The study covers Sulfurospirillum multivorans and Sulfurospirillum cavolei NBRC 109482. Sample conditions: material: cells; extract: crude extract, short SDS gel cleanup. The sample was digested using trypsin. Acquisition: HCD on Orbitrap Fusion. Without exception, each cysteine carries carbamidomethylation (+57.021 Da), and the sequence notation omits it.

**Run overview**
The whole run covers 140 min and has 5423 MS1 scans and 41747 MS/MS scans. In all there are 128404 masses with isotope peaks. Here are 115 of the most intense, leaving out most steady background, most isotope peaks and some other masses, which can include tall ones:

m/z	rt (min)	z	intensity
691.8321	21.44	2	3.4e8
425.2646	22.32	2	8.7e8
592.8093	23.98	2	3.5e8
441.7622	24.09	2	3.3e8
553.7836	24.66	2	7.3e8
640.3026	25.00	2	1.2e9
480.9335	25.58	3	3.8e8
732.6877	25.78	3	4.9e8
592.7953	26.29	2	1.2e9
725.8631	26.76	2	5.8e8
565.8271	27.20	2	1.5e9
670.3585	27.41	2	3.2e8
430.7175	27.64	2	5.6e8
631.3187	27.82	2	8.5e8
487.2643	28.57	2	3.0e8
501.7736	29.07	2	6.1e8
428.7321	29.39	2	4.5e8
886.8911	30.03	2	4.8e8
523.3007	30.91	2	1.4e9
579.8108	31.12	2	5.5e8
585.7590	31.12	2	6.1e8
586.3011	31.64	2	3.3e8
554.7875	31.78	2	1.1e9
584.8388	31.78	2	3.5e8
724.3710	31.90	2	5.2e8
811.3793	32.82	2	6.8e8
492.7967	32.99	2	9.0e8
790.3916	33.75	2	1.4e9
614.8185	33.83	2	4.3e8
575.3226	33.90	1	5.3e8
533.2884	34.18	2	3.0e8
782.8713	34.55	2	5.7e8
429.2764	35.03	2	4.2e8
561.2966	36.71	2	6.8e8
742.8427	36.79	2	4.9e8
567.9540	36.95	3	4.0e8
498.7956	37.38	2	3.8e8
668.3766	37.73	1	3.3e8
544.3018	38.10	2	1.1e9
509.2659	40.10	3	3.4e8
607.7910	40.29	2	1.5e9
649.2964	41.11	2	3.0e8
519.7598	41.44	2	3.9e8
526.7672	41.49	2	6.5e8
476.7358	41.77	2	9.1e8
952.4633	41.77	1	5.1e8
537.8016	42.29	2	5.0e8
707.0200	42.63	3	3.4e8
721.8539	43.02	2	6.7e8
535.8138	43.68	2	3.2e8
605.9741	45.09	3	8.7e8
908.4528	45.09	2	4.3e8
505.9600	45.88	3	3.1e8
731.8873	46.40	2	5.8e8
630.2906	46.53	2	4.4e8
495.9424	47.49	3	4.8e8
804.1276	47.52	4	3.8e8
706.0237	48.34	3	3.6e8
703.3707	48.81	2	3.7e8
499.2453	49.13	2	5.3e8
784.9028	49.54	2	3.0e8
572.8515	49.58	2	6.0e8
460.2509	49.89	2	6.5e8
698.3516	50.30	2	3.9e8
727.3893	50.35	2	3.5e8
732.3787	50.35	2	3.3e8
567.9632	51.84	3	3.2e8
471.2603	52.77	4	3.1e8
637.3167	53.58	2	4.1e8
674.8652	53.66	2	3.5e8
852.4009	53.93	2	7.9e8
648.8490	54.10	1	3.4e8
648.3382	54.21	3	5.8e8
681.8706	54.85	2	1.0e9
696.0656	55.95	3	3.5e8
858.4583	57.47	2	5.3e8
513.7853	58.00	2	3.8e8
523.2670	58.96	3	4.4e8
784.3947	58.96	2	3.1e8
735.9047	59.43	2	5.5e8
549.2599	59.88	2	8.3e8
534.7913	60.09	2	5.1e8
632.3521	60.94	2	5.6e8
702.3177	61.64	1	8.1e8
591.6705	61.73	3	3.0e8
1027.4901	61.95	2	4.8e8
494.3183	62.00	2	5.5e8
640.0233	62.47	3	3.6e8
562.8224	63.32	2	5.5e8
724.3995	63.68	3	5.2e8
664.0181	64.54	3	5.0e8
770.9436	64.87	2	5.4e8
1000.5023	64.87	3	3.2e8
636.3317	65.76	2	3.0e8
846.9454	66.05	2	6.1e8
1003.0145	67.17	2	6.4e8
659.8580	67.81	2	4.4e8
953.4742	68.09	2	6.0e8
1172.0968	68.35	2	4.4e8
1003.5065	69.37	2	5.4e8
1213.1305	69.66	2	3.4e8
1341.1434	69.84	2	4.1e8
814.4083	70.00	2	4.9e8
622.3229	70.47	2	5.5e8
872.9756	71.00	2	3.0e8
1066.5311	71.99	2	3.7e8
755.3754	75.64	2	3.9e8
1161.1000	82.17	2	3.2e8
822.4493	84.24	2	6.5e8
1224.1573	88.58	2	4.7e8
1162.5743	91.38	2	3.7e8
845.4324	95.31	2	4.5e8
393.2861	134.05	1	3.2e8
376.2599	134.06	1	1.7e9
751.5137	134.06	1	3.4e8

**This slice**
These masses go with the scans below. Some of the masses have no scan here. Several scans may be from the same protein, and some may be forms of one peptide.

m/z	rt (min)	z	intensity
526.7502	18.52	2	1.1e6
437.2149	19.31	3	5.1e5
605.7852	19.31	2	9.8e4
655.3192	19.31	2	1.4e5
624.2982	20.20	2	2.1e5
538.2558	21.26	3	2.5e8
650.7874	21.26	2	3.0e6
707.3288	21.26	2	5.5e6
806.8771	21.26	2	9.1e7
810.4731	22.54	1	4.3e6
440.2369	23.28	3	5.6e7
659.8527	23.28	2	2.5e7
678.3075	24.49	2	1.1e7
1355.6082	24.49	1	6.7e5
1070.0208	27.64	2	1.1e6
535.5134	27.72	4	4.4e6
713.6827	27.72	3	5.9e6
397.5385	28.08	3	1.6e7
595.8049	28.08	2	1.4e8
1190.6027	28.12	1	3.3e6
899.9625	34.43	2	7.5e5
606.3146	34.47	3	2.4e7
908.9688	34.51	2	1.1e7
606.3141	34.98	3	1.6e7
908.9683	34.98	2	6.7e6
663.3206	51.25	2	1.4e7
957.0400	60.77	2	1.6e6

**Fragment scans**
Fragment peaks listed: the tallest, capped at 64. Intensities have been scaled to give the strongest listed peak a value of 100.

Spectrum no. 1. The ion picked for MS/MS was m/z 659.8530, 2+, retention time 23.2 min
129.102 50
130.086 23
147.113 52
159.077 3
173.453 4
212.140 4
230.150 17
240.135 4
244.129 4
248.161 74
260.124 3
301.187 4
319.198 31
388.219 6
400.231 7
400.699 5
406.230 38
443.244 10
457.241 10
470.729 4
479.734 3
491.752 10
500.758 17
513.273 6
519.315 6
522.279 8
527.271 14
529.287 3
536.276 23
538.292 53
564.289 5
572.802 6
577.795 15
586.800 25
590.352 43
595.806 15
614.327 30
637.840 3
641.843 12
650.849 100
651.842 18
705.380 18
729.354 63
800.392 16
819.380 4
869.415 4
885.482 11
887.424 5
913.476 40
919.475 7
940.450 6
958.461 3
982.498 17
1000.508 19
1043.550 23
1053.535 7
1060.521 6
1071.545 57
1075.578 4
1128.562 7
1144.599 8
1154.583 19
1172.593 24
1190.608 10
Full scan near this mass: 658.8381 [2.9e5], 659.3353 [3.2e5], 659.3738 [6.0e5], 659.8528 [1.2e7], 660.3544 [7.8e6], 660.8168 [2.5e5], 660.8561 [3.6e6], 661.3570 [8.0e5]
Candidate peptides:
1) KDRVDDALSATK [very high, 99%]
Ion assignments:
  129.102 y1-H2O+
  130.086 y1-NH3+
  147.113 y1+
  159.077 SA internal
  230.150 y2-H2O+
  244.129 b2+
  248.161 y2+
  260.124 SAT internal
  301.187 y3-H2O+
  319.198 y3+
  388.219 y4-H2O+
  400.231 b3+
  400.699 b7++
  406.230 y4+
  457.241 b8++
  491.752 b9-H2O++
  500.758 b9++
  519.315 y5+
  527.271 b10-H2O++
  529.287 y10-H2O++
  536.276 b10++
  538.292 y10++
  577.795 b11-H2O++
  586.800 b11++
  590.352 y6+
  595.806 y11++
  614.327 b5+
  650.849 precursor-H2O++
  705.380 y7+
  729.354 b6+
  800.392 b7+
  885.482 a8+
  913.476 b8+
  919.475 y9+
  982.498 b9-H2O+
  1000.508 b9+
  1043.550 a10+
  1053.535 b10-H2O+
  1071.545 b10+
  1075.578 y10+
  1144.599 a11+
  1154.583 b11-H2O+
  1172.593 b11+
  1190.608 y11+

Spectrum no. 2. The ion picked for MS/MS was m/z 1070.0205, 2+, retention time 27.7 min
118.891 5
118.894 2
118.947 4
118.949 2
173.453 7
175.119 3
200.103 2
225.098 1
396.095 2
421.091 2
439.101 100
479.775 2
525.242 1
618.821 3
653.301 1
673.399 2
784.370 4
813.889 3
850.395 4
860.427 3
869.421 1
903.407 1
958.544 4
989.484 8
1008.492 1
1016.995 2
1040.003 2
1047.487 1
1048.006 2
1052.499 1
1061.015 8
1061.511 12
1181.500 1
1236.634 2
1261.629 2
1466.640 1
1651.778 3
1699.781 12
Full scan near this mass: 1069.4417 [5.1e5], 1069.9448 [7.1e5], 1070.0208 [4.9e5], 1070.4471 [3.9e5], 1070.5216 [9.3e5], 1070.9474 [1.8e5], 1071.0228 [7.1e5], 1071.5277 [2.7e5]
Candidate peptides:
1) AQIAETSSDYDREKLQER [high, 90%]
Ion assignments:
  175.119 y1+
  200.103 b2+
  618.821 y9++
  673.399 y5+
  813.889 y13++
  903.407 b9+
  958.544 y7+
  1061.015 precursor-H2O++
  1061.511 precursor-NH3++
  1181.500 b11+
  1236.634 y9+
  1466.640 b13+

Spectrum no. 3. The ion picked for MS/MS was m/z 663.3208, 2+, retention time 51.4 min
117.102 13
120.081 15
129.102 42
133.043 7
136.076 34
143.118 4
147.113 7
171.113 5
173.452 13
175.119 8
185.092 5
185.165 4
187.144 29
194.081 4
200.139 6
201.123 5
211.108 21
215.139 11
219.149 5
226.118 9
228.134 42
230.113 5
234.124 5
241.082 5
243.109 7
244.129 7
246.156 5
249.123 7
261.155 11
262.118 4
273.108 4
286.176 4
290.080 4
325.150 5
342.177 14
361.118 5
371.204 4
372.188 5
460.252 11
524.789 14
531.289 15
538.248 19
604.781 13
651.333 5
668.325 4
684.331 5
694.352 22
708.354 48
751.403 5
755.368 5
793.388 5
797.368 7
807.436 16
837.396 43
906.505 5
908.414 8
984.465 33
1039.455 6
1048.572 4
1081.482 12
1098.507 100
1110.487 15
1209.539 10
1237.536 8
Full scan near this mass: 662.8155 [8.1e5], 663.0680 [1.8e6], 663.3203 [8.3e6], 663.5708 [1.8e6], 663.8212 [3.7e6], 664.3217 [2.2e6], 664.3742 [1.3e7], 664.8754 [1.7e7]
Candidate peptides:
1) VGASTETEM(ox)KEK [very low, 25%]
2) TIAMDMSEGLTR as its M+1 isotope [very low, 25%]
3) anything else [low, 50%]
The fragments do not clearly separate these candidates.
Ion assignments, taking the likeliest candidate:
  129.102 a2+
  147.113 y1+
  200.139 a3+
  228.134 b3+
  604.781 y11-H2O++
  1081.482 y9-NH3+
  1098.507 y9+
  1209.539 y11-NH3+

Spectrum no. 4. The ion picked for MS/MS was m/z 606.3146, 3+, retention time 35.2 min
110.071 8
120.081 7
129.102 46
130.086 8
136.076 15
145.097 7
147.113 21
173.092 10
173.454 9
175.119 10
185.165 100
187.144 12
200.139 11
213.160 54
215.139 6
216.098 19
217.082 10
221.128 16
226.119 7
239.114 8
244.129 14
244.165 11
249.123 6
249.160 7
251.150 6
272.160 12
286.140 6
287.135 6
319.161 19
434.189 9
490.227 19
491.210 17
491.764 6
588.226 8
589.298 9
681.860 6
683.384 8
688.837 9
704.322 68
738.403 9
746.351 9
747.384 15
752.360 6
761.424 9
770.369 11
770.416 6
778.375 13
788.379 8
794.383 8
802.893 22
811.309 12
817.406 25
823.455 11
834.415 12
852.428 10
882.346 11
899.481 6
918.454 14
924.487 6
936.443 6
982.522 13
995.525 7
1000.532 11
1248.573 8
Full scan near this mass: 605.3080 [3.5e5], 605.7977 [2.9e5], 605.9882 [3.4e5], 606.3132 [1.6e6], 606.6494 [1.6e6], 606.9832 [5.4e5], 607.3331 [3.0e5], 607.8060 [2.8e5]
Candidate peptides:
1) IVIDKDNTTIVNGN(deam)GDK [high, 95%]
Ion assignments:
  129.102 y1-H2O+
  130.086 y1-NH3+
  147.113 y1+
  185.165 a2+
  187.144 TI-CO internal
  213.160 b2+
  215.139 TI internal
  216.098 NT internal
  244.129 y2-H2O+
  319.161 y3+
  434.189 y4+
  491.210 y5+
  491.764 b9-H2O++
  588.226 y6-NH3+
  688.837 y13++
  704.322 y7+
  746.351 y14++
  794.383 y15-NH3++
  802.893 y15++
  817.406 y8+
  852.428 y16++
  899.481 b8+
  918.454 y9+
  982.522 b9-H2O+
  1000.532 b9+
  1248.573 y12+

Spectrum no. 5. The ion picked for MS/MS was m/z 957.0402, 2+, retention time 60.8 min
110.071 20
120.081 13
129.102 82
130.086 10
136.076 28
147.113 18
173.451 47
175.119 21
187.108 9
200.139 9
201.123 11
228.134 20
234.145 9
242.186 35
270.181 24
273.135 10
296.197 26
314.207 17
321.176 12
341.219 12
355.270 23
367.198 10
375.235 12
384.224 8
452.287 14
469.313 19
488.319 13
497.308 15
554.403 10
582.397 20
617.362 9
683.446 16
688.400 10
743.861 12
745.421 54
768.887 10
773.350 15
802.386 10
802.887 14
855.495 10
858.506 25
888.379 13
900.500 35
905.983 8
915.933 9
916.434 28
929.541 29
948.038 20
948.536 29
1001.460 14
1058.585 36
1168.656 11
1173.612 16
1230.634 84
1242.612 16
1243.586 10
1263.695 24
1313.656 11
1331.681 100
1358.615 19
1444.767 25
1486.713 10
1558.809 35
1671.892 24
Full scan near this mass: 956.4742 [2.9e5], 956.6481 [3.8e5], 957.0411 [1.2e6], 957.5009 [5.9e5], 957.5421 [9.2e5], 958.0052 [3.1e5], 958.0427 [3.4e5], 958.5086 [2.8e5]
Candidate peptides:
1) IKLNLTGDEAIGAEIVTR [very high, 99%]
Ion assignments:
  175.119 y1+
  200.139 LN-CO internal
  228.134 LN internal
  242.186 b2+
  341.219 LNL internal
  355.270 b3+
  375.235 y3+
  452.287 b4-NH3+
  469.313 b4+
  488.319 y4+
  554.403 a5+
  582.397 b5+
  617.362 y5+
  683.446 b6+
  688.400 y6+
  745.421 y7+
  855.495 b8+
  858.506 y8+
  900.500 y17++
  929.541 y9+
  948.038 precursor-H2O++
  948.536 precursor-H2O++ M+1
  1058.585 y10+
  1168.656 b11+
  1173.612 y11+
  1230.634 y12+
  1331.681 y13+
  1444.767 y14+
  1558.809 y15+
  1671.892 y16+
Probably mixed in: LSLLKDEIIDGTYMSSK, charge 2, m/z 957.00; its peaks: y1+ 147.113, b2+ 201.123, y2+ 234.145, b3+ 314.207, y3+ 321.176, y7+ 773.350, y8+ 888.379, y9+ 1001.460, y11+ 1243.586, y12+ 1358.615, y13+ 1486.713

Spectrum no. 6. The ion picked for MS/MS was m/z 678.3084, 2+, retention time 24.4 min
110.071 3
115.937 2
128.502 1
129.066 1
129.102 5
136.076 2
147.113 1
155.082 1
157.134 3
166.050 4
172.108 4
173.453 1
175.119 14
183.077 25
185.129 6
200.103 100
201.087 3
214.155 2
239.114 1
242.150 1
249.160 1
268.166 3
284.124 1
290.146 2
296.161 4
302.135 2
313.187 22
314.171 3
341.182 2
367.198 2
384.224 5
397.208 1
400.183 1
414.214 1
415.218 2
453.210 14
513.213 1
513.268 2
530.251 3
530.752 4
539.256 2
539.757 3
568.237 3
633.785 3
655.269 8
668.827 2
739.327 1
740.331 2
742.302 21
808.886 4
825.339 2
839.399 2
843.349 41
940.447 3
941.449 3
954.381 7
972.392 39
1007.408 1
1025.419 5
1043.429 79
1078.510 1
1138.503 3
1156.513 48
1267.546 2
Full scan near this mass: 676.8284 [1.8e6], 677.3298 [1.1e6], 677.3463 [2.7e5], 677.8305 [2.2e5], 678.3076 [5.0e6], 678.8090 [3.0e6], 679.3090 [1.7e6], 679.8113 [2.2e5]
Relative to scan 2, this peptide measures about 783.42 Da lighter. The peaks in common include that scan's b2+ and y1+. Shifted by that mass: scan 2's y9+ to 453.210 (y3+ here).
Candidate peptides:
1) AQIAETSSDYDR [very high, 99%]
Ion assignments:
  136.076 immonium Y
  157.134 IA-CO internal
  172.108 a2+
  175.119 y1+
  183.077 b2-NH3+
  185.129 IA internal
  200.103 b2+
  201.087 AE internal
  214.155 QI-CO internal
  242.150 QI internal
  284.124 AET-H2O internal
  290.146 y2+
  296.161 b3-NH3+
  302.135 AET internal
  313.187 b3+
  314.171 IAE internal
  367.198 b4-NH3+
  384.224 b4+
  415.218 IAET internal
  453.210 y3+
  513.213 y9-H2O++
  513.268 b5+
  568.237 y4+
  633.785 y11-H2O++
  655.269 y5+
  742.302 y6+
  825.339 y7-H2O+
  843.349 y7+
  954.381 y8-H2O+
  972.392 y8+
  1025.419 y9-H2O+
  1043.429 y9+
  1138.503 y10-H2O+
  1156.513 y10+
  1267.546 y11-NH3+

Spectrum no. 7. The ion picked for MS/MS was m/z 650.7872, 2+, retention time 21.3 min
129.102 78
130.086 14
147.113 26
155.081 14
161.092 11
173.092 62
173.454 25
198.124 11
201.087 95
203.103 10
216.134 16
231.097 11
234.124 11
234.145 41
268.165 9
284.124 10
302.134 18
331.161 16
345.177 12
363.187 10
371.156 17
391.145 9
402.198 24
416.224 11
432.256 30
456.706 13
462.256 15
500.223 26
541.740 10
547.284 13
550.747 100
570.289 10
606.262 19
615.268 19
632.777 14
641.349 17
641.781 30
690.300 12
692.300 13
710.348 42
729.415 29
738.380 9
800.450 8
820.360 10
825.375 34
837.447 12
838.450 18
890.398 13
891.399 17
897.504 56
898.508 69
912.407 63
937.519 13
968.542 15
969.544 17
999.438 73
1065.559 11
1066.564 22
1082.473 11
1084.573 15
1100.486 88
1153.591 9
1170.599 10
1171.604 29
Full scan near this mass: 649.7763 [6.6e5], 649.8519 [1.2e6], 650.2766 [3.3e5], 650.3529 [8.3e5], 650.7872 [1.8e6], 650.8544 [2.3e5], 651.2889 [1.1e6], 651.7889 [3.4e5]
Candidate peptides:
1) AETSSDYDREK [very high, 99%]
Ion assignments:
  129.102 y1-H2O+
  130.086 y1-NH3+
  147.113 y1+
  173.092 a2+
  201.087 b2+
  203.103 ET-CO internal
  231.097 ET internal
  284.124 b3-H2O+
  302.134 b3+
  371.156 b4-H2O+
  391.145 TSSD internal
  432.256 y3+
  456.706 y7++
  500.223 y8++
  541.740 y9-H2O++
  547.284 y4+
  550.747 y9++
  606.262 y10-H2O++
  615.268 y10++
  641.781 precursor-H2O++
  710.348 y5+
  825.375 y6+
  912.407 y7+
  999.438 y8+
  1082.473 y9-H2O+
  1100.486 y9+

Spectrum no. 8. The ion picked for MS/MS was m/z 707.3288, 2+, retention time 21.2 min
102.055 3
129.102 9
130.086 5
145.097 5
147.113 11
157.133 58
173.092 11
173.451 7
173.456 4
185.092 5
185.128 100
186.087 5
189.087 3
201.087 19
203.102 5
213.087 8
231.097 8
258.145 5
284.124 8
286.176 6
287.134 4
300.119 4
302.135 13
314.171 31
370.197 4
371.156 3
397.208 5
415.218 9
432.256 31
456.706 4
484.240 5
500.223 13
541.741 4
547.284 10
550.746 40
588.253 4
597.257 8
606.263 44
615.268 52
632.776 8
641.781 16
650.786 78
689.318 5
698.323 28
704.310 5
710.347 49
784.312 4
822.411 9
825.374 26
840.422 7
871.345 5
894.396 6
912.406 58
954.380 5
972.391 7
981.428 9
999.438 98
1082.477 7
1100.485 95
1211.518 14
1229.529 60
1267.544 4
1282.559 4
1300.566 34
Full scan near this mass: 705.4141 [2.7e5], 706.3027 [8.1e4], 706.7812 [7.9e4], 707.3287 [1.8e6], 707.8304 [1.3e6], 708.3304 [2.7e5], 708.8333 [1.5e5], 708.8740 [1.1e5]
Against scan 7, this peptide measures about 113.08 Da heavier. The two peak together, so the shorter may have broken off the longer in the ion source. Shared peaks include that scan's y6+, y7+, y7++, y8+, y8++, y9+, y9++ and y10++. Shifted by that mass: scan 7's b2+ to 314.171 (b3+ here), b3+ to 415.218 (b4+ here).
Candidate peptides:
1) IAETSSDYDREK [very high, 99%]
Ion assignments:
  102.055 immonium E
  129.102 y1-H2O+
  130.086 y1-NH3+
  147.113 y1+
  157.133 a2+
  173.092 AE-CO internal
  185.128 b2+
  189.087 TS internal
  201.087 AE internal
  203.102 ET-CO internal
  213.087 ET-H2O internal
  231.097 ET internal
  258.145 y2-H2O+
  284.124 AET-H2O internal
  286.176 a3+
  302.135 AET internal
  314.171 b3+
  397.208 b4-H2O+
  415.218 b4+
  432.256 y3+
  456.706 y7++
  484.240 b5-H2O+
  500.223 y8++
  541.741 y9-H2O++
  547.284 y4+
  550.746 y9++
  606.263 y10-H2O++
  615.268 y10++
  641.781 y11-H2O++
  650.786 y11++
  698.323 precursor-H2O++
  704.310 b7+
  710.347 y5+
  825.374 y6+
  894.396 y7-H2O+
  912.406 y7+
  981.428 y8-H2O+
  999.438 y8+
  1082.477 y9-H2O+
  1100.485 y9+
  1211.518 y10-H2O+
  1229.529 y10+
  1267.544 b11+
  1282.559 y11-H2O+
  1300.566 y11+

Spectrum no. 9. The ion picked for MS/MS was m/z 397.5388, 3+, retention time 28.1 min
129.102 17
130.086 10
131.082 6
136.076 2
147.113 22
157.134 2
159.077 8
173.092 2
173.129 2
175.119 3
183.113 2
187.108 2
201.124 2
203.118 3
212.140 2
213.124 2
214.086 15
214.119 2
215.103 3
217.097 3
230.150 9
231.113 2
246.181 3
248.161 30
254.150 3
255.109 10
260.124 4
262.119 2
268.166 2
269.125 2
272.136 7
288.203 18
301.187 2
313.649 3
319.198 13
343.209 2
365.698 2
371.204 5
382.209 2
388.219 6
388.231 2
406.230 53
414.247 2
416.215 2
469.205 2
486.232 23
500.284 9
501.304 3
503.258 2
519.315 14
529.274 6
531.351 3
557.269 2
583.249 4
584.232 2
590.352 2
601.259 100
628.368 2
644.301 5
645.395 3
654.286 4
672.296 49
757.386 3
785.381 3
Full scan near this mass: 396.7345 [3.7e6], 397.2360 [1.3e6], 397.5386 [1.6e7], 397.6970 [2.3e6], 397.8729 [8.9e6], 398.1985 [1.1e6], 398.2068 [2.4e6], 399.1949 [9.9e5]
Against scan 1, the neutral mass is about 128.10 Da lighter. Shared peaks include scan 1's y1+, y2+, y3+, y4+, y5+ and y6+. Moved by the same mass: scan 1's b3+ to 272.136 (b2+ here), b5+ to 486.232 (b4+ here), b6+ to 601.259 (b5+ here), b7+ to 672.296 (b6+ here), b8+ to 785.381 (b7+ here).
Candidate peptides:
1) DRVDDALSATK [very high, 99%]
Ion assignments:
  129.102 y1-H2O+
  130.086 y1-NH3+
  131.082 SA-CO internal
  147.113 y1+
  159.077 SA internal
  173.092 AT internal
  173.129 LS-CO internal
  183.113 LS-H2O internal
  187.108 VD-CO internal
  201.124 LS internal
  215.103 VD internal
  230.150 y2-H2O+
  248.161 y2+
  255.109 b2-NH3+
  260.124 SAT internal
  272.136 b2+
  301.187 y3-H2O+
  319.198 y3+
  343.209 a3+
  371.204 b3+
  388.219 y4-H2O+
  406.230 y4+
  469.205 b4-NH3+
  486.232 b4+
  501.304 y5-H2O+
  519.315 y5+
  583.249 b5-H2O+
  584.232 b5-NH3+
  590.352 y6+
  601.259 b5+
  644.301 a6+
  654.286 b6-H2O+
  672.296 b6+
  757.386 a7+
  785.381 b7+

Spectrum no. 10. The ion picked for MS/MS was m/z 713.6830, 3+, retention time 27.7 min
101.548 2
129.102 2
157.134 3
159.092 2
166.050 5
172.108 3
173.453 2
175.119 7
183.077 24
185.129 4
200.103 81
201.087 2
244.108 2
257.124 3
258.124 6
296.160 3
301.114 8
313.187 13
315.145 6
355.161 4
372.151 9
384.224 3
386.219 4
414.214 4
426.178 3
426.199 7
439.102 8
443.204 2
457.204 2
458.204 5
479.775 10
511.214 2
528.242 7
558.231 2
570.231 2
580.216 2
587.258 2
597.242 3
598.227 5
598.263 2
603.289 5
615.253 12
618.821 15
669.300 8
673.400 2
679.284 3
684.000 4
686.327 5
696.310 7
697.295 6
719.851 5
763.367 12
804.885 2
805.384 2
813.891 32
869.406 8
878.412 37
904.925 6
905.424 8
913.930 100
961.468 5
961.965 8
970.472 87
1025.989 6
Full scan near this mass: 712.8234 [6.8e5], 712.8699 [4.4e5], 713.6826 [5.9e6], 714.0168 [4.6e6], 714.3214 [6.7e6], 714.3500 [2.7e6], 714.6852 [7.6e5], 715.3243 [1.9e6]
The same neutral mass as scan 2, at another charge and at about the same time. Shared peaks include that scan's b2+, y1+, y5+, y9++ and y13++.
Candidate peptides:
1) AQIAETSSDYDREKLQER [very high, 99%]
Ion assignments:
  157.134 IA-CO internal
  172.108 a2+
  175.119 y1+
  183.077 b2-NH3+
  185.129 IA internal
  200.103 b2+
  201.087 AE internal
  296.160 b3-NH3+
  313.187 b3+
  384.224 b4+
  414.214 y3-H2O+
  479.775 y7++
  618.821 y9++
  669.300 b12++
  673.400 y5+
  719.851 y11++
  763.367 y12++
  804.885 y13-H2O++
  805.384 y13-NH3++
  813.891 y13++
  869.406 y14-H2O++
  878.412 y14++
  904.925 y15-H2O++
  905.424 y15-NH3++
  913.930 y15++
  961.468 y16-H2O++
  961.965 y16-NH3++
  970.472 y16++
  1025.989 y17-NH3++

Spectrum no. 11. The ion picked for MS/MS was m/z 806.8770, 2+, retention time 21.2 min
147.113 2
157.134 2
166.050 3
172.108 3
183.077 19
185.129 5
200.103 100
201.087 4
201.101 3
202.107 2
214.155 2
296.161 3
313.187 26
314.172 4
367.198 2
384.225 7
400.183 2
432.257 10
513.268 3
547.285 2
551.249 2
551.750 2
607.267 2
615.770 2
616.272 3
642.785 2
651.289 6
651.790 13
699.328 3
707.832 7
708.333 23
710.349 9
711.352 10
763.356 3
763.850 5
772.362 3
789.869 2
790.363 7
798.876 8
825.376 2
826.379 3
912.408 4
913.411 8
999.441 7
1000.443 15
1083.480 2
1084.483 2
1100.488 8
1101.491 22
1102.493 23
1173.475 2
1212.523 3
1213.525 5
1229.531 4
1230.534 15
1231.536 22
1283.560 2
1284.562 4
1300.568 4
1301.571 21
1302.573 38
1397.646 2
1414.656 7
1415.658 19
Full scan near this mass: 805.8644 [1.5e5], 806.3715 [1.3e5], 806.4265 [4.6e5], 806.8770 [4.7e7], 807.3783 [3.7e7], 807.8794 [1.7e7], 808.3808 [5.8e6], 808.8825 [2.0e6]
Against scan 8, this peptide measures about 199.10 Da heavier. The two peak together, so the shorter may have broken off the longer in the ion source. The peaks in common include that scan's y4+, y5+, y6+, y7+, y8+, y9+, y10+ and y11+. Shifted by that mass: that scan's b2+ to 384.225 (b4+ here), b3+ to 513.268 (b5+ here).
Candidate peptides:
1) AQIAETSSDYDREK [very high, 99%]
Ion assignments:
  147.113 y1+
  172.108 a2+
  183.077 b2-NH3+
  200.103 b2+
  296.161 b3-NH3+
  313.187 b3+
  314.172 IAE internal
  367.198 b4-NH3+
  384.225 b4+
  432.257 y3+
  513.268 b5+
  547.285 y4+
  710.349 y5+
  825.376 y6+
  912.408 y7+
  999.441 y8+
  1100.488 y9+
  1229.531 y10+
  1300.568 y11+

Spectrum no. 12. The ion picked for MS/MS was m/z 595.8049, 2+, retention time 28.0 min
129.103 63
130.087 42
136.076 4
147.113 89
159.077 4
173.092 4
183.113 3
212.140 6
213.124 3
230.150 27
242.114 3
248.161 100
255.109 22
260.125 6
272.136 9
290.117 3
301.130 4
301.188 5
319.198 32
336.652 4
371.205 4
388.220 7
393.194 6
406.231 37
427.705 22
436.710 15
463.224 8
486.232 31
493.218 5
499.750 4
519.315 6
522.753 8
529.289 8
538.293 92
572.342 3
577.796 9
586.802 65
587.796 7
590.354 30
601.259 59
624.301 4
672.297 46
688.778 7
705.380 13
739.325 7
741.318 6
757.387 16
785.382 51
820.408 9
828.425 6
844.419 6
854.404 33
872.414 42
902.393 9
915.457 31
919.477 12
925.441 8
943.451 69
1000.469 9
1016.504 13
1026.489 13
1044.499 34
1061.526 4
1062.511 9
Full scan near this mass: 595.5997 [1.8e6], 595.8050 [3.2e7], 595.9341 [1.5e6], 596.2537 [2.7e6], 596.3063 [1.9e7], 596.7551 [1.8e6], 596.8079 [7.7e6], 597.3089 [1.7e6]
The same neutral mass as scan 9, at another charge and at about the same time. Recurring here: that scan's b6+, b7+, y1+, y2+, y3+, y4+, y5+ and y6+.
Candidate peptides:
1) DRVDDALSATK [very high, 99%]
Ion assignments:
  129.103 y1-H2O+
  130.087 y1-NH3+
  147.113 y1+
  159.077 SA internal
  173.092 AT internal
  230.150 y2-H2O+
  242.114 SAT-H2O internal
  248.161 y2+
  255.109 b2-NH3+
  260.125 SAT internal
  272.136 b2+
  301.130 b5++
  301.188 y3-H2O+
  319.198 y3+
  336.652 b6++
  371.205 b3+
  388.220 y4-H2O+
  393.194 b7++
  406.231 y4+
  427.705 b8-H2O++
  436.710 b8++
  463.224 b9-H2O++
  486.232 b4+
  519.315 y5+
  522.753 b10++
  529.289 y10-H2O++
  538.293 y10++
  572.342 y6-H2O+
  586.802 precursor-H2O++
  590.354 y6+
  601.259 b5+
  672.297 b6+
  705.380 y7+
  757.387 a7+
  785.382 b7+
  820.408 y8+
  844.419 a8+
  854.404 b8-H2O+
  872.414 b8+
  915.457 a9+
  919.477 y9+
  925.441 b9-H2O+
  943.451 b9+
  1016.504 a10+
  1026.489 b10-H2O+
  1044.499 b10+

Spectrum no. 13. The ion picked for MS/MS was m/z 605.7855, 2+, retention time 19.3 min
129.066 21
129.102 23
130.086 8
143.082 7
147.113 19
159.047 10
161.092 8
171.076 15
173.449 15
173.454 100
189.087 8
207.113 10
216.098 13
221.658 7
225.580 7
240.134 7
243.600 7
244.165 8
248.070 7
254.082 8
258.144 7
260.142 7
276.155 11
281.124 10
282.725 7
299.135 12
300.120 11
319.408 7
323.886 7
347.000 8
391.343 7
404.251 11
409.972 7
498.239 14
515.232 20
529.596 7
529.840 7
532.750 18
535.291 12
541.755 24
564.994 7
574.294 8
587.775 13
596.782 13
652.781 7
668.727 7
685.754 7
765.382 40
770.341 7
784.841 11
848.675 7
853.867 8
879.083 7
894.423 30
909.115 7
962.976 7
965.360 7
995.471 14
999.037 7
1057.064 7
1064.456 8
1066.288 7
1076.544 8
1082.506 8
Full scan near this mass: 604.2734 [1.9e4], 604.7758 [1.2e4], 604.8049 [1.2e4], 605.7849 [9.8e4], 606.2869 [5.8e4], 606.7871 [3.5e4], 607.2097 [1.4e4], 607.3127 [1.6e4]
Candidate peptides:
1) GASTETEMKEK [very high, 99%]
Ion assignments:
  129.066 b2+
  129.102 y1-H2O+
  130.086 y1-NH3+
  147.113 y1+
  216.098 b3+
  258.144 y2-H2O+
  276.155 y2+
  299.135 b4-H2O+
  404.251 y3+
  498.239 y8++
  532.750 y9-H2O++
  535.291 y4+
  541.755 y9++
  596.782 precursor-H2O++
  765.382 y6+
  894.423 y7+
  995.471 y8+
  1064.456 b10+
  1082.506 y9+

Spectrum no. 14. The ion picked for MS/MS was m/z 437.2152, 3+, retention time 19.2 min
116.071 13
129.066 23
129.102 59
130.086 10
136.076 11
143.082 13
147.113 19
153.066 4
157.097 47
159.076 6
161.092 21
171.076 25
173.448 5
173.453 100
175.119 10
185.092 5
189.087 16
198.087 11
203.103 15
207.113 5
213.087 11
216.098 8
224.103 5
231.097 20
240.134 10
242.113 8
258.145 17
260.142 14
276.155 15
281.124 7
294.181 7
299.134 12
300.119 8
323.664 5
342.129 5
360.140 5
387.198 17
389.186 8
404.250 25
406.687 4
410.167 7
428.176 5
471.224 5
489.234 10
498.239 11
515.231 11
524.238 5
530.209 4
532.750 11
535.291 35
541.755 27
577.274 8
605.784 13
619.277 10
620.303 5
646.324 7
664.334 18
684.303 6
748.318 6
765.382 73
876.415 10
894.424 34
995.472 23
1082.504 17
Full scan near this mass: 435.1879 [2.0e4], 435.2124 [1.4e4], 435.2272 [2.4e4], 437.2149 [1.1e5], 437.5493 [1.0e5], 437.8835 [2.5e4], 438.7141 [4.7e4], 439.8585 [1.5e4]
Relative to scan 13, the neutral mass is about 99.07 Da heavier. The two peak together, so the shorter may have broken off the longer in the ion source. Shared peaks include that scan's y3+, y4+, y6+, y7+, y8+, y8++, y9+ and y9++.
Candidate peptides:
1) VGASTETEMKEK [very high, 99%]
Ion assignments:
  129.066 GA internal
  129.102 a2+
  130.086 y1-NH3+
  147.113 y1+
  157.097 b2+
  159.076 AS internal
  161.092 ST-CO internal
  171.076 ST-H2O internal
  189.087 ST internal
  198.087 GAS-H2O internal
  203.103 TE-CO internal
  213.087 TE-H2O internal
  216.098 GAS internal
  231.097 TE internal
  258.145 y2-H2O+
  260.142 MK internal
  276.155 y2+
  323.664 y5-H2O++
  342.129 ETE-H2O internal
  360.140 ETE internal
  389.186 EMK internal
  404.250 y3+
  489.234 y8-H2O++
  498.239 y8++
  532.750 y9-H2O++
  535.291 y4+
  541.755 y9++
  577.274 y10++
  605.784 y11++
  646.324 y5-H2O+
  664.334 y5+
  765.382 y6+
  876.415 y7-H2O+
  894.424 y7+
  995.472 y8+
  1082.504 y9+

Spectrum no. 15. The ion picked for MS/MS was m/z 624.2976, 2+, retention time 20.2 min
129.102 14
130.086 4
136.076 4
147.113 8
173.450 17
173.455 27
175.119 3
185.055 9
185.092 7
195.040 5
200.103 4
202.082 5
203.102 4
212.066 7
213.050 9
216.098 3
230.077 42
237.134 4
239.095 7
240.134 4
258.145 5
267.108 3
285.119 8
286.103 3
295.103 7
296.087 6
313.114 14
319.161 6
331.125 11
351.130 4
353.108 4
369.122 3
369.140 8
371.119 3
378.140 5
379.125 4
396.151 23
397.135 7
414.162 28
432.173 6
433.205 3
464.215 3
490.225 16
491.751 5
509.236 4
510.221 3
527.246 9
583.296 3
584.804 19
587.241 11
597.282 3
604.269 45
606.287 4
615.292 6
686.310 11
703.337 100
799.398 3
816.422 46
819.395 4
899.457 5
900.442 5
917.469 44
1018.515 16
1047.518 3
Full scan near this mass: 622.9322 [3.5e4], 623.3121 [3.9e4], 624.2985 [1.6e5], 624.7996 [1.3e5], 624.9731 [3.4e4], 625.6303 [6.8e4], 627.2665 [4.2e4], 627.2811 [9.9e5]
Candidate peptides:
1) DNTTIVNGNGDK [very high, 99%]
Ion assignments:
  129.102 y1-H2O+
  130.086 y1-NH3+
  147.113 y1+
  185.092 TT-H2O internal
  202.082 a2+
  203.102 TT internal
  212.066 b2-H2O+
  213.050 b2-NH3+
  216.098 NT internal
  230.077 b2+
  313.114 b3-H2O+
  319.161 y3+
  331.125 b3+
  414.162 b4-H2O+
  432.173 b4+
  433.205 y4+
  490.225 y5+
  527.246 b5-H2O+
  587.241 y6-NH3+
  604.269 y6+
  615.292 precursor-H2O++
  686.310 y7-NH3+
  703.337 y7+
  799.398 y8-NH3+
  816.422 y8+
  899.457 y9-H2O+
  900.442 y9-NH3+
  917.469 y9+
  1018.515 y10+

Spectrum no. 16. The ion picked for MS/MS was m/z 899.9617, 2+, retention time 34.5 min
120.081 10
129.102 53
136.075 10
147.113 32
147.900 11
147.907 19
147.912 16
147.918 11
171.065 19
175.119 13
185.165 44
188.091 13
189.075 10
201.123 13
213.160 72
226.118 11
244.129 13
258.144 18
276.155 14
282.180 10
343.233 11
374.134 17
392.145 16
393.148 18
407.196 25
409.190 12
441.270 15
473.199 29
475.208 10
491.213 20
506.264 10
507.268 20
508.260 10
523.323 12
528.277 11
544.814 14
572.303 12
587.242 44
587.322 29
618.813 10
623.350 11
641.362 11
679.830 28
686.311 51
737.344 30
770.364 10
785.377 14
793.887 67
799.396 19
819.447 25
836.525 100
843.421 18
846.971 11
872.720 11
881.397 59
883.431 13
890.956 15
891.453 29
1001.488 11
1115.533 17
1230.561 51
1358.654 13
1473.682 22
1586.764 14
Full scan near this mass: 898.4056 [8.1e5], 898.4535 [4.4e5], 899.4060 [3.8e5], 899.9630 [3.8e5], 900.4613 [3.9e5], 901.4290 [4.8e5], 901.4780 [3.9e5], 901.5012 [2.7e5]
Relative to scan 4, this peptide measures about 18.01 Da lighter. Shared peaks include scan 4's b2+ and y1+. Moved by the same mass, divided by the ion's charge: that scan's y5+ to 473.199, y7+ to 686.311, y8+ to 799.396, y12+ to 1230.561, y13++ to 679.830.
Candidate peptides:
1) IVIDKDNTTIVNGN(-nh3)GDK [moderate, 65%]
2) IVIDKDNTTIVN(-nh3)GNGDK [very low, 5%]
3) anything else [very low, 30%]
The doubt is over which residue is modified.
Ion assignments, taking the likeliest candidate:
  129.102 y1-H2O+
  147.113 y1+
  185.165 a2+
  213.160 b2+
  244.129 y2-H2O+
  441.270 b4+
  473.199 y5+
  587.242 y6+
  679.830 y13++
  686.311 y7+
  737.344 y14++
  785.377 y15-NH3++
  793.887 y15++
  799.396 y8+
  843.421 y16++
  890.956 precursor-H2O++
  891.453 precursor-NH3++
  1001.488 y10+
  1115.533 y11+
  1230.561 y12+
  1358.654 y13+
  1473.682 y14+
  1586.764 y15+

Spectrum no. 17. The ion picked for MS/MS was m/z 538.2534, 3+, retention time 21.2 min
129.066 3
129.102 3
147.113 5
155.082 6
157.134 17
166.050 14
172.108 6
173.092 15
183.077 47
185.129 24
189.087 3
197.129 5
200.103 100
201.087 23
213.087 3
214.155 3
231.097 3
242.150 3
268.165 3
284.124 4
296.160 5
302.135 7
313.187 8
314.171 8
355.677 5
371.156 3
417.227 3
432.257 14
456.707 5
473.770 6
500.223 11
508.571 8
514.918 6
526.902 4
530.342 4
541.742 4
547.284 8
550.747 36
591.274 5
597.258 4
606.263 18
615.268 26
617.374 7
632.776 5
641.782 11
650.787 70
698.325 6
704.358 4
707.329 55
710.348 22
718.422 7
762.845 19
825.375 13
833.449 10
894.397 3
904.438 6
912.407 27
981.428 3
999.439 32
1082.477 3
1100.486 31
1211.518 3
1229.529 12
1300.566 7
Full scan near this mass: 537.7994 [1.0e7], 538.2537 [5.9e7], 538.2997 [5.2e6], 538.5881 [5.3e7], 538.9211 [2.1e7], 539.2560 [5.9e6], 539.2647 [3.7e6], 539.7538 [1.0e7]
Same neutral mass as scan 11, at another charge and at about the same time. The peaks in common include that scan's y4+, y5+, y6+, y7+, y8+, y9+, y10+ and y11+.
Candidate peptides:
1) AQIAETSSDYDREK [very high, 99%]
Ion assignments:
  129.102 y1-H2O+
  147.113 y1+
  157.134 IA-CO internal
  172.108 a2+
  173.092 AE-CO internal
  183.077 b2-NH3+
  185.129 IA internal
  189.087 TS internal
  200.103 b2+
  201.087 AE internal
  213.087 ET-H2O internal
  231.097 ET internal
  284.124 AET-H2O internal
  296.160 b3-NH3+
  302.135 AET internal
  313.187 b3+
  314.171 IAE internal
  355.677 y5++
  432.257 y3+
  456.707 y7++
  500.223 y8++
  541.742 y9-H2O++
  547.284 y4+
  550.747 y9++
  606.263 y10-H2O++
  615.268 y10++
  641.782 y11-H2O++
  650.787 y11++
  698.325 y12-H2O++
  707.329 y12++
  710.348 y5+
  762.845 y13-NH3++
  825.375 y6+
  894.397 y7-H2O+
  912.407 y7+
  981.428 y8-H2O+
  999.439 y8+
  1082.477 y9-H2O+
  1100.486 y9+
  1211.518 y10-H2O+
  1229.529 y10+
  1300.566 y11+
Probably mixed in: GALDTSGVAKR, charge 2, m/z 537.80; its peaks: b2+ 129.066, b3+ 242.150, y5+ 530.342, y6+ 617.374, y7+ 718.422, y8+ 833.449

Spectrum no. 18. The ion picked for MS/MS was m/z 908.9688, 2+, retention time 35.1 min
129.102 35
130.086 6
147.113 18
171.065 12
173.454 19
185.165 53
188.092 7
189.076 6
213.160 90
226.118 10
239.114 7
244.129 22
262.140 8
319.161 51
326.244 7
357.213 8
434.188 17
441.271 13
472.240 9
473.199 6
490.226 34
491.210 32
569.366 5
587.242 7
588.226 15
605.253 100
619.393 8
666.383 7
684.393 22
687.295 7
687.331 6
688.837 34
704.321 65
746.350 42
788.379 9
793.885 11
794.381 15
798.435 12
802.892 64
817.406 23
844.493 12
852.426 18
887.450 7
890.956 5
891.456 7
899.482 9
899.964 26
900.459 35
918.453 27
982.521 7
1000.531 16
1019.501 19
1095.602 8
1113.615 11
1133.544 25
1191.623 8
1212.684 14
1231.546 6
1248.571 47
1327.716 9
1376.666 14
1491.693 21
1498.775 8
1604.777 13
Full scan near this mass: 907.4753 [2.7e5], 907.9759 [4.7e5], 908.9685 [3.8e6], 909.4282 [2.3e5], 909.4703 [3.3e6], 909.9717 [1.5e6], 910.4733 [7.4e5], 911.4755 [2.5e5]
The same neutral mass as scan 4, in a different charge state and at about the same time. The peaks in common include scan 4's y7+, y8+, y9+, y12+, y13++, y14++, y15++ and y16++.
Candidate peptides:
1) IVIDKDNTTIVNGN(deam)GDK [high, 95%]
Ion assignments:
  129.102 y1-H2O+
  130.086 y1-NH3+
  147.113 y1+
  185.165 a2+
  213.160 b2+
  244.129 y2-H2O+
  262.140 y2+
  319.161 y3+
  326.244 b3+
  357.213 IDK internal
  434.188 y4+
  441.271 b4+
  472.240 IDKD internal
  473.199 y5-H2O+
  491.210 y5+
  569.366 b5+
  587.242 y6-H2O+
  588.226 y6-NH3+
  605.253 y6+
  666.383 b6-H2O+
  684.393 b6+
  687.295 y7-NH3+
  688.837 y13++
  704.321 y7+
  746.350 y14++
  793.885 y15-H2O++
  794.381 y15-NH3++
  798.435 b7+
  802.892 y15++
  817.406 y8+
  852.426 y16++
  899.482 b8+
  899.964 precursor-H2O++
  900.459 precursor-NH3++
  918.453 y9+
  982.521 b9-H2O+
  1000.531 b9+
  1019.501 y10+
  1095.602 b10-H2O+
  1113.615 b10+
  1133.544 y11+
  1212.684 b11+
  1231.546 y12-NH3+
  1248.571 y12+
  1376.666 y13+
  1491.693 y14+
  1498.775 b14+
  1604.777 y15+

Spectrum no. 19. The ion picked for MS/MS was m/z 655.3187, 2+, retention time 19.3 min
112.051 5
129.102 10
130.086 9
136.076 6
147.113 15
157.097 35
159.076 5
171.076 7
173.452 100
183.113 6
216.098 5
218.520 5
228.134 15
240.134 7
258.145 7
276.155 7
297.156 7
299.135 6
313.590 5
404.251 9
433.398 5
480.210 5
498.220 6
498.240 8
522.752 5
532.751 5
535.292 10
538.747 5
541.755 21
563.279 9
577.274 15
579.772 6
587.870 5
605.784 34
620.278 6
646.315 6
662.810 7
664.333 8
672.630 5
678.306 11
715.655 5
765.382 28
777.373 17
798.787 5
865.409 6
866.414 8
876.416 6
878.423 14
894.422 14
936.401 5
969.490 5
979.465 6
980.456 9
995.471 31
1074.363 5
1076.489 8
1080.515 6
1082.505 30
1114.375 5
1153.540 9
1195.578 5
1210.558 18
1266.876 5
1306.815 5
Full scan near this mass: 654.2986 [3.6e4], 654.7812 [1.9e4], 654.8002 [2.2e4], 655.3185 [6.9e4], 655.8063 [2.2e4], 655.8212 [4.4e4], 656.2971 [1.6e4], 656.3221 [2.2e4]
Same neutral mass as scan 14, at another charge and at about the same time. The peaks in common include scan 14's y6+, y7+, y8+, y8++, y9+, y9++, y10++ and y11++.
Candidate peptides:
1) VGASTETEMKEK [very high, 99%]
Ion assignments:
  129.102 a2+
  130.086 y1-NH3+
  147.113 y1+
  157.097 b2+
  159.076 AS internal
  216.098 GAS internal
  228.134 b3+
  258.145 y2-H2O+
  276.155 y2+
  297.156 b4-H2O+
  404.251 y3+
  498.240 y8++
  532.751 y9-H2O++
  535.292 y4+
  541.755 y9++
  577.274 y10++
  605.784 y11++
  664.333 y5+
  765.382 y6+
  876.416 y7-H2O+
  894.422 y7+
  995.471 y8+
  1082.505 y9+
  1153.540 y10+
  1210.558 y11+

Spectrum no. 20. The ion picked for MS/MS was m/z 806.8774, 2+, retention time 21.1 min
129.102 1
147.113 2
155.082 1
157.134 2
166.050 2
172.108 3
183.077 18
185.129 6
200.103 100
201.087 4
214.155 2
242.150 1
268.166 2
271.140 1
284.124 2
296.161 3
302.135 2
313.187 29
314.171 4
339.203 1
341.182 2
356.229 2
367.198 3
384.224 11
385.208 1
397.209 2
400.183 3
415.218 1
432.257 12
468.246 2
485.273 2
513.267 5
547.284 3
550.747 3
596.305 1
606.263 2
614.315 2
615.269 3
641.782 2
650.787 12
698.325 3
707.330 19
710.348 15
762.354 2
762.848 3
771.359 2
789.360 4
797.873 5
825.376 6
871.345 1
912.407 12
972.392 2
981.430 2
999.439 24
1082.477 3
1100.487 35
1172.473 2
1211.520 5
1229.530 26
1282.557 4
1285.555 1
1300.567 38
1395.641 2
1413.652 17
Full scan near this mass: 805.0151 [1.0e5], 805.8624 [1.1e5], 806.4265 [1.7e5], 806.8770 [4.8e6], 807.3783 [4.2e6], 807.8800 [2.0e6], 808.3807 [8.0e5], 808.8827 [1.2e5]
Same precursor as scan 11 and at about the same time. Shared peaks include that scan's y4+, y5+, y6+, y7+, y8+, y9+, y10+ and y11+.
Candidate peptides:
1) AQIAETSSDYDREK [very high, 99%]
Ion assignments:
  129.102 y1-H2O+
  147.113 y1+
  157.134 IA-CO internal
  172.108 a2+
  183.077 b2-NH3+
  185.129 IA internal
  200.103 b2+
  201.087 AE internal
  214.155 QI-CO internal
  242.150 QI internal
  284.124 AET-H2O internal
  296.161 b3-NH3+
  302.135 AET internal
  313.187 b3+
  314.171 IAE internal
  356.229 a4+
  367.198 b4-NH3+
  384.224 b4+
  415.218 IAET internal
  432.257 y3+
  485.273 a5+
  513.267 b5+
  547.284 y4+
  550.747 y9++
  596.305 b6-H2O+
  606.263 y10-H2O++
  614.315 b6+
  615.269 y10++
  641.782 y11-H2O++
  650.787 y11++
  698.325 y12-H2O++
  707.330 y12++
  710.348 y5+
  762.354 y13-H2O++
  762.848 y13-NH3++
  771.359 y13++
  797.873 precursor-H2O++
  825.376 y6+
  912.407 y7+
  981.430 y8-H2O+
  999.439 y8+
  1082.477 y9-H2O+
  1100.487 y9+
  1211.520 y10-H2O+
  1229.530 y10+
  1282.557 y11-H2O+
  1300.567 y11+
  1395.641 y12-H2O+
  1413.652 y12+

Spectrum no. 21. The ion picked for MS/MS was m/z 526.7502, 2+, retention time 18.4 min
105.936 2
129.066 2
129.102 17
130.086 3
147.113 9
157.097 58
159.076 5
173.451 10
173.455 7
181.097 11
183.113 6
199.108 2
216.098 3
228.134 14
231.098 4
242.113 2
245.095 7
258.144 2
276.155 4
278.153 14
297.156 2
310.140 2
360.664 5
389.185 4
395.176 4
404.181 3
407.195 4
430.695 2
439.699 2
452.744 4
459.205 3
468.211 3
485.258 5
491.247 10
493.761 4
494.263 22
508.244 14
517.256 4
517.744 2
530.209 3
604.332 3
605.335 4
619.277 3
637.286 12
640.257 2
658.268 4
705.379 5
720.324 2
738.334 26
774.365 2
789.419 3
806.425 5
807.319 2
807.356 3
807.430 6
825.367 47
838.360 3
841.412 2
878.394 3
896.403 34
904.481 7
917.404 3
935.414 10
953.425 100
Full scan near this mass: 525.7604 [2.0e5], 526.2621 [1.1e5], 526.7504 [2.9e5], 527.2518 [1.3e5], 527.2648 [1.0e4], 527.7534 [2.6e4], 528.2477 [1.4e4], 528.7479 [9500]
Relative to scan 19, the neutral mass is about 257.14 Da lighter. Recurring here: scan 19's b2+, b3+ and y1+. Moved by the same mass: that scan's y4+ to 278.153 (y2+ here), y5+ to 407.195 (y3+ here), y6+ to 508.244 (y4+ here), y7+ to 637.286 (y5+ here), y8+ to 738.334 (y6+ here).
Candidate peptides:
1) VGASTETEMK [very high, 99%]
Ion assignments:
  129.066 GA internal
  129.102 a2+
  130.086 y1-NH3+
  147.113 y1+
  157.097 b2+
  159.076 AS internal
  216.098 GAS internal
  228.134 b3+
  231.098 TE internal
  278.153 y2+
  297.156 b4-H2O+
  310.140 y5-H2O++
  360.664 y6-H2O++
  389.185 y3-H2O+
  404.181 y7-H2O++
  407.195 y3+
  439.699 y8-H2O++
  468.211 y9-H2O++
  508.244 y4+
  517.744 precursor-H2O++
  619.277 y5-H2O+
  637.286 y5+
  720.324 y6-H2O+
  738.334 y6+
  807.356 y7-H2O+
  825.367 y7+
  878.394 y8-H2O+
  896.403 y8+
  935.414 y9-H2O+
  953.425 y9+
Probably mixed in: M(ox)PTTISQEK, charge 2, m/z 525.76; its peaks: b2+ 245.095, y2+ 276.155, y4+ 491.247, y5+ 604.332, y6+ 705.379, y7+ 806.425

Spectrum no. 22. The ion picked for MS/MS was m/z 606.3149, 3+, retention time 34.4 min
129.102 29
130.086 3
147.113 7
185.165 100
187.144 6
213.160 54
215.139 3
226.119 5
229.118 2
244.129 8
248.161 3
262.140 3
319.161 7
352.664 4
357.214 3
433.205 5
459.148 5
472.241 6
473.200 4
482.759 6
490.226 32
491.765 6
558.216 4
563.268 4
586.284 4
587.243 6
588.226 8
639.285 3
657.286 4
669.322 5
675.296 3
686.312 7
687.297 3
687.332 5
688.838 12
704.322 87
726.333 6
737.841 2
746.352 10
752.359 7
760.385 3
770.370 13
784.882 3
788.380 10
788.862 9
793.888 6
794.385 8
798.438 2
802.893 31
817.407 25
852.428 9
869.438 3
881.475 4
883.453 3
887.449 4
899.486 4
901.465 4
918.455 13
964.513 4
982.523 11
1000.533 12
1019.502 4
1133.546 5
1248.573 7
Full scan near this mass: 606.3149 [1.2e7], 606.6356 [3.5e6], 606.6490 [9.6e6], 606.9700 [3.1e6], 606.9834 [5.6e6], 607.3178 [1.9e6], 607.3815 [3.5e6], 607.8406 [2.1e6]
Same neutral mass as scan 18, in a different charge state. A modification may sit on another residue here, which would move the fragments between the two sites. The peaks in common include scan 18's y9+, y10+, y11+, y12+, y13++, y14++, y15++ and y16++.
Candidate peptides:
1) IVIDKDNTTIVN(deam)GNGDK [very high, 98%]
Ion assignments:
  129.102 y1-H2O+
  130.086 y1-NH3+
  147.113 y1+
  185.165 a2+
  187.144 TI-CO internal
  213.160 b2+
  215.139 TI internal
  229.118 ID internal
  244.129 y2-H2O+
  262.140 y2+
  319.161 y3+
  352.664 y7++
  357.214 IDK internal
  433.205 y4+
  472.241 IDKD internal
  473.200 y5-NH3+
  490.226 y5+
  491.765 b9-H2O++
  587.243 y6-H2O+
  588.226 y6-NH3+
  686.312 y7-H2O+
  687.297 y7-NH3+
  688.838 y13++
  704.322 y7+
  737.841 y14-NH3++
  746.352 y14++
  793.888 y15-H2O++
  794.385 y15-NH3++
  798.438 b7+
  802.893 y15++
  817.407 y8+
  852.428 y16++
  881.475 b8-H2O+
  899.486 b8+
  918.455 y9+
  982.523 b9-H2O+
  1000.533 b9+
  1019.502 y10+
  1133.546 y11+
  1248.573 y12+

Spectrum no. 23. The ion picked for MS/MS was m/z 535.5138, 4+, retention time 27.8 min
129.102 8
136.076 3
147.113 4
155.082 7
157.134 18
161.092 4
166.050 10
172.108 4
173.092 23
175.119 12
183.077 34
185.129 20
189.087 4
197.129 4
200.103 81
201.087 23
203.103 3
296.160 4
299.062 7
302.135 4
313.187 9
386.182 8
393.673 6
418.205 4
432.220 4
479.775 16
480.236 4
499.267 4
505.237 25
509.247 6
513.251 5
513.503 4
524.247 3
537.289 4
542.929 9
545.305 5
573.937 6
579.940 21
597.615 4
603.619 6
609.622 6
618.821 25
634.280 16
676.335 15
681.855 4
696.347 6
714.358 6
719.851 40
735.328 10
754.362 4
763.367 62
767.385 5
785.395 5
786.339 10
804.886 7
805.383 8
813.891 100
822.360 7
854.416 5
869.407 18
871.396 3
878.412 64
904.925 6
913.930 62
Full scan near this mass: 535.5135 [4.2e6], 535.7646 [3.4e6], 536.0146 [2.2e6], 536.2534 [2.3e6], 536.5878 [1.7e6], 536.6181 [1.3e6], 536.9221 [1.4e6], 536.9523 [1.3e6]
The same neutral mass as scan 2, in a different charge state and at about the same time. Shared peaks include that scan's b2+, y1+, y9++ and y13++.
Candidate peptides:
1) AQIAETSSDYDREKLQER [very high, 99%]
Ion assignments:
  136.076 immonium Y
  157.134 IA-CO internal
  161.092 TS-CO internal
  172.108 a2+
  173.092 AE-CO internal
  175.119 y1+
  183.077 b2-NH3+
  185.129 IA internal
  189.087 TS internal
  200.103 b2+
  201.087 AE internal
  296.160 b3-NH3+
  302.135 AET internal
  313.187 b3+
  432.220 y3+
  479.775 y7++
  480.236 y11+++
  509.247 y12+++
  537.289 y8++
  542.929 y13+++
  545.305 y4+
  609.622 y15+++
  618.821 y9++
  676.335 y10++
  719.851 y11++
  754.362 y12-H2O++
  763.367 y12++
  804.886 y13-H2O++
  805.383 y13-NH3++
  813.891 y13++
  854.416 b15++
  869.407 y14-H2O++
  878.412 y14++
  904.925 y15-H2O++
  913.930 y15++
Probably mixed in: TFHIGGTASTESQDR, charge 3, m/z 536.25; its peaks: b3+ 386.182, y3+ 418.205, b4+ 499.267, y4+ 505.237, y5+ 634.280, b7+ 714.358, y6+ 735.328, b8+ 785.395, y7+ 822.360

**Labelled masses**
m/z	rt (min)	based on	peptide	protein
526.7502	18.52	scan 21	VGASTETEMK	groL
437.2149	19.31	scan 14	VGASTETEMKEK	groL
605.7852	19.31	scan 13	GASTETEMKEK	groL
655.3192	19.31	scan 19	VGASTETEMKEK	groL
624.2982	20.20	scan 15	DNTTIVNGNGDK	groL
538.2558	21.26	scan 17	AQIAETSSDYDREK	groL
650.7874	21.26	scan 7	AETSSDYDREK	groL
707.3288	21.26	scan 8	IAETSSDYDREK	groL
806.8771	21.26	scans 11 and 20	AQIAETSSDYDREK	groL
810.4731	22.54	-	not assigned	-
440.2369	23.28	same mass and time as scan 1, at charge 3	KDRVDDALSATK	groL
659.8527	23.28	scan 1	KDRVDDALSATK	groL
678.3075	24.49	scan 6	AQIAETSSDYDR	groL
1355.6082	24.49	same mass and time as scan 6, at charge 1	AQIAETSSDYDR	groL
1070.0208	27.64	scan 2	AQIAETSSDYDREKLQER	groL
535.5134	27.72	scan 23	AQIAETSSDYDREKLQER	groL
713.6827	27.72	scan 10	AQIAETSSDYDREKLQER	groL
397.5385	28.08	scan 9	DRVDDALSATK	groL
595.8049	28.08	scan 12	DRVDDALSATK	groL
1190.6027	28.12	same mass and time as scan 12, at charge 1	DRVDDALSATK	groL
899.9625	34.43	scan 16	IVIDKDNTTIVNGN(-nh3)GDK (uncertain)	groL, if the peptide is right
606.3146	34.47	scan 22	IVIDKDNTTIVN(deam)GNGDK	groL
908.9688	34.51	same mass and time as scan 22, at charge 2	IVIDKDNTTIVN(deam)GNGDK	groL
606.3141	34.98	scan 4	IVIDKDNTTIVNGN(deam)GDK	groL
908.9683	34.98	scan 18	IVIDKDNTTIVNGN(deam)GDK	groL
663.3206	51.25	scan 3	VGASTETEM(ox)KEK (only a guess)	groL, if the peptide is right
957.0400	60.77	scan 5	IKLNLTGDEAIGAEIVTR	groL

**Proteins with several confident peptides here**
- Scans 1, 2, 4, 5, 6, 7, 8, 9, 10, 11, 12, 13, 14, 15, 17, 18, 19, 20, 21, 22 and 23: 13 peptides of Chaperonin GroEL (groL, A0AA86AMM9). These scans cover residues 322-338, 350-367, 380-403 and 425-442 of its 546 residues. Scans 3 and 16 may belong here too.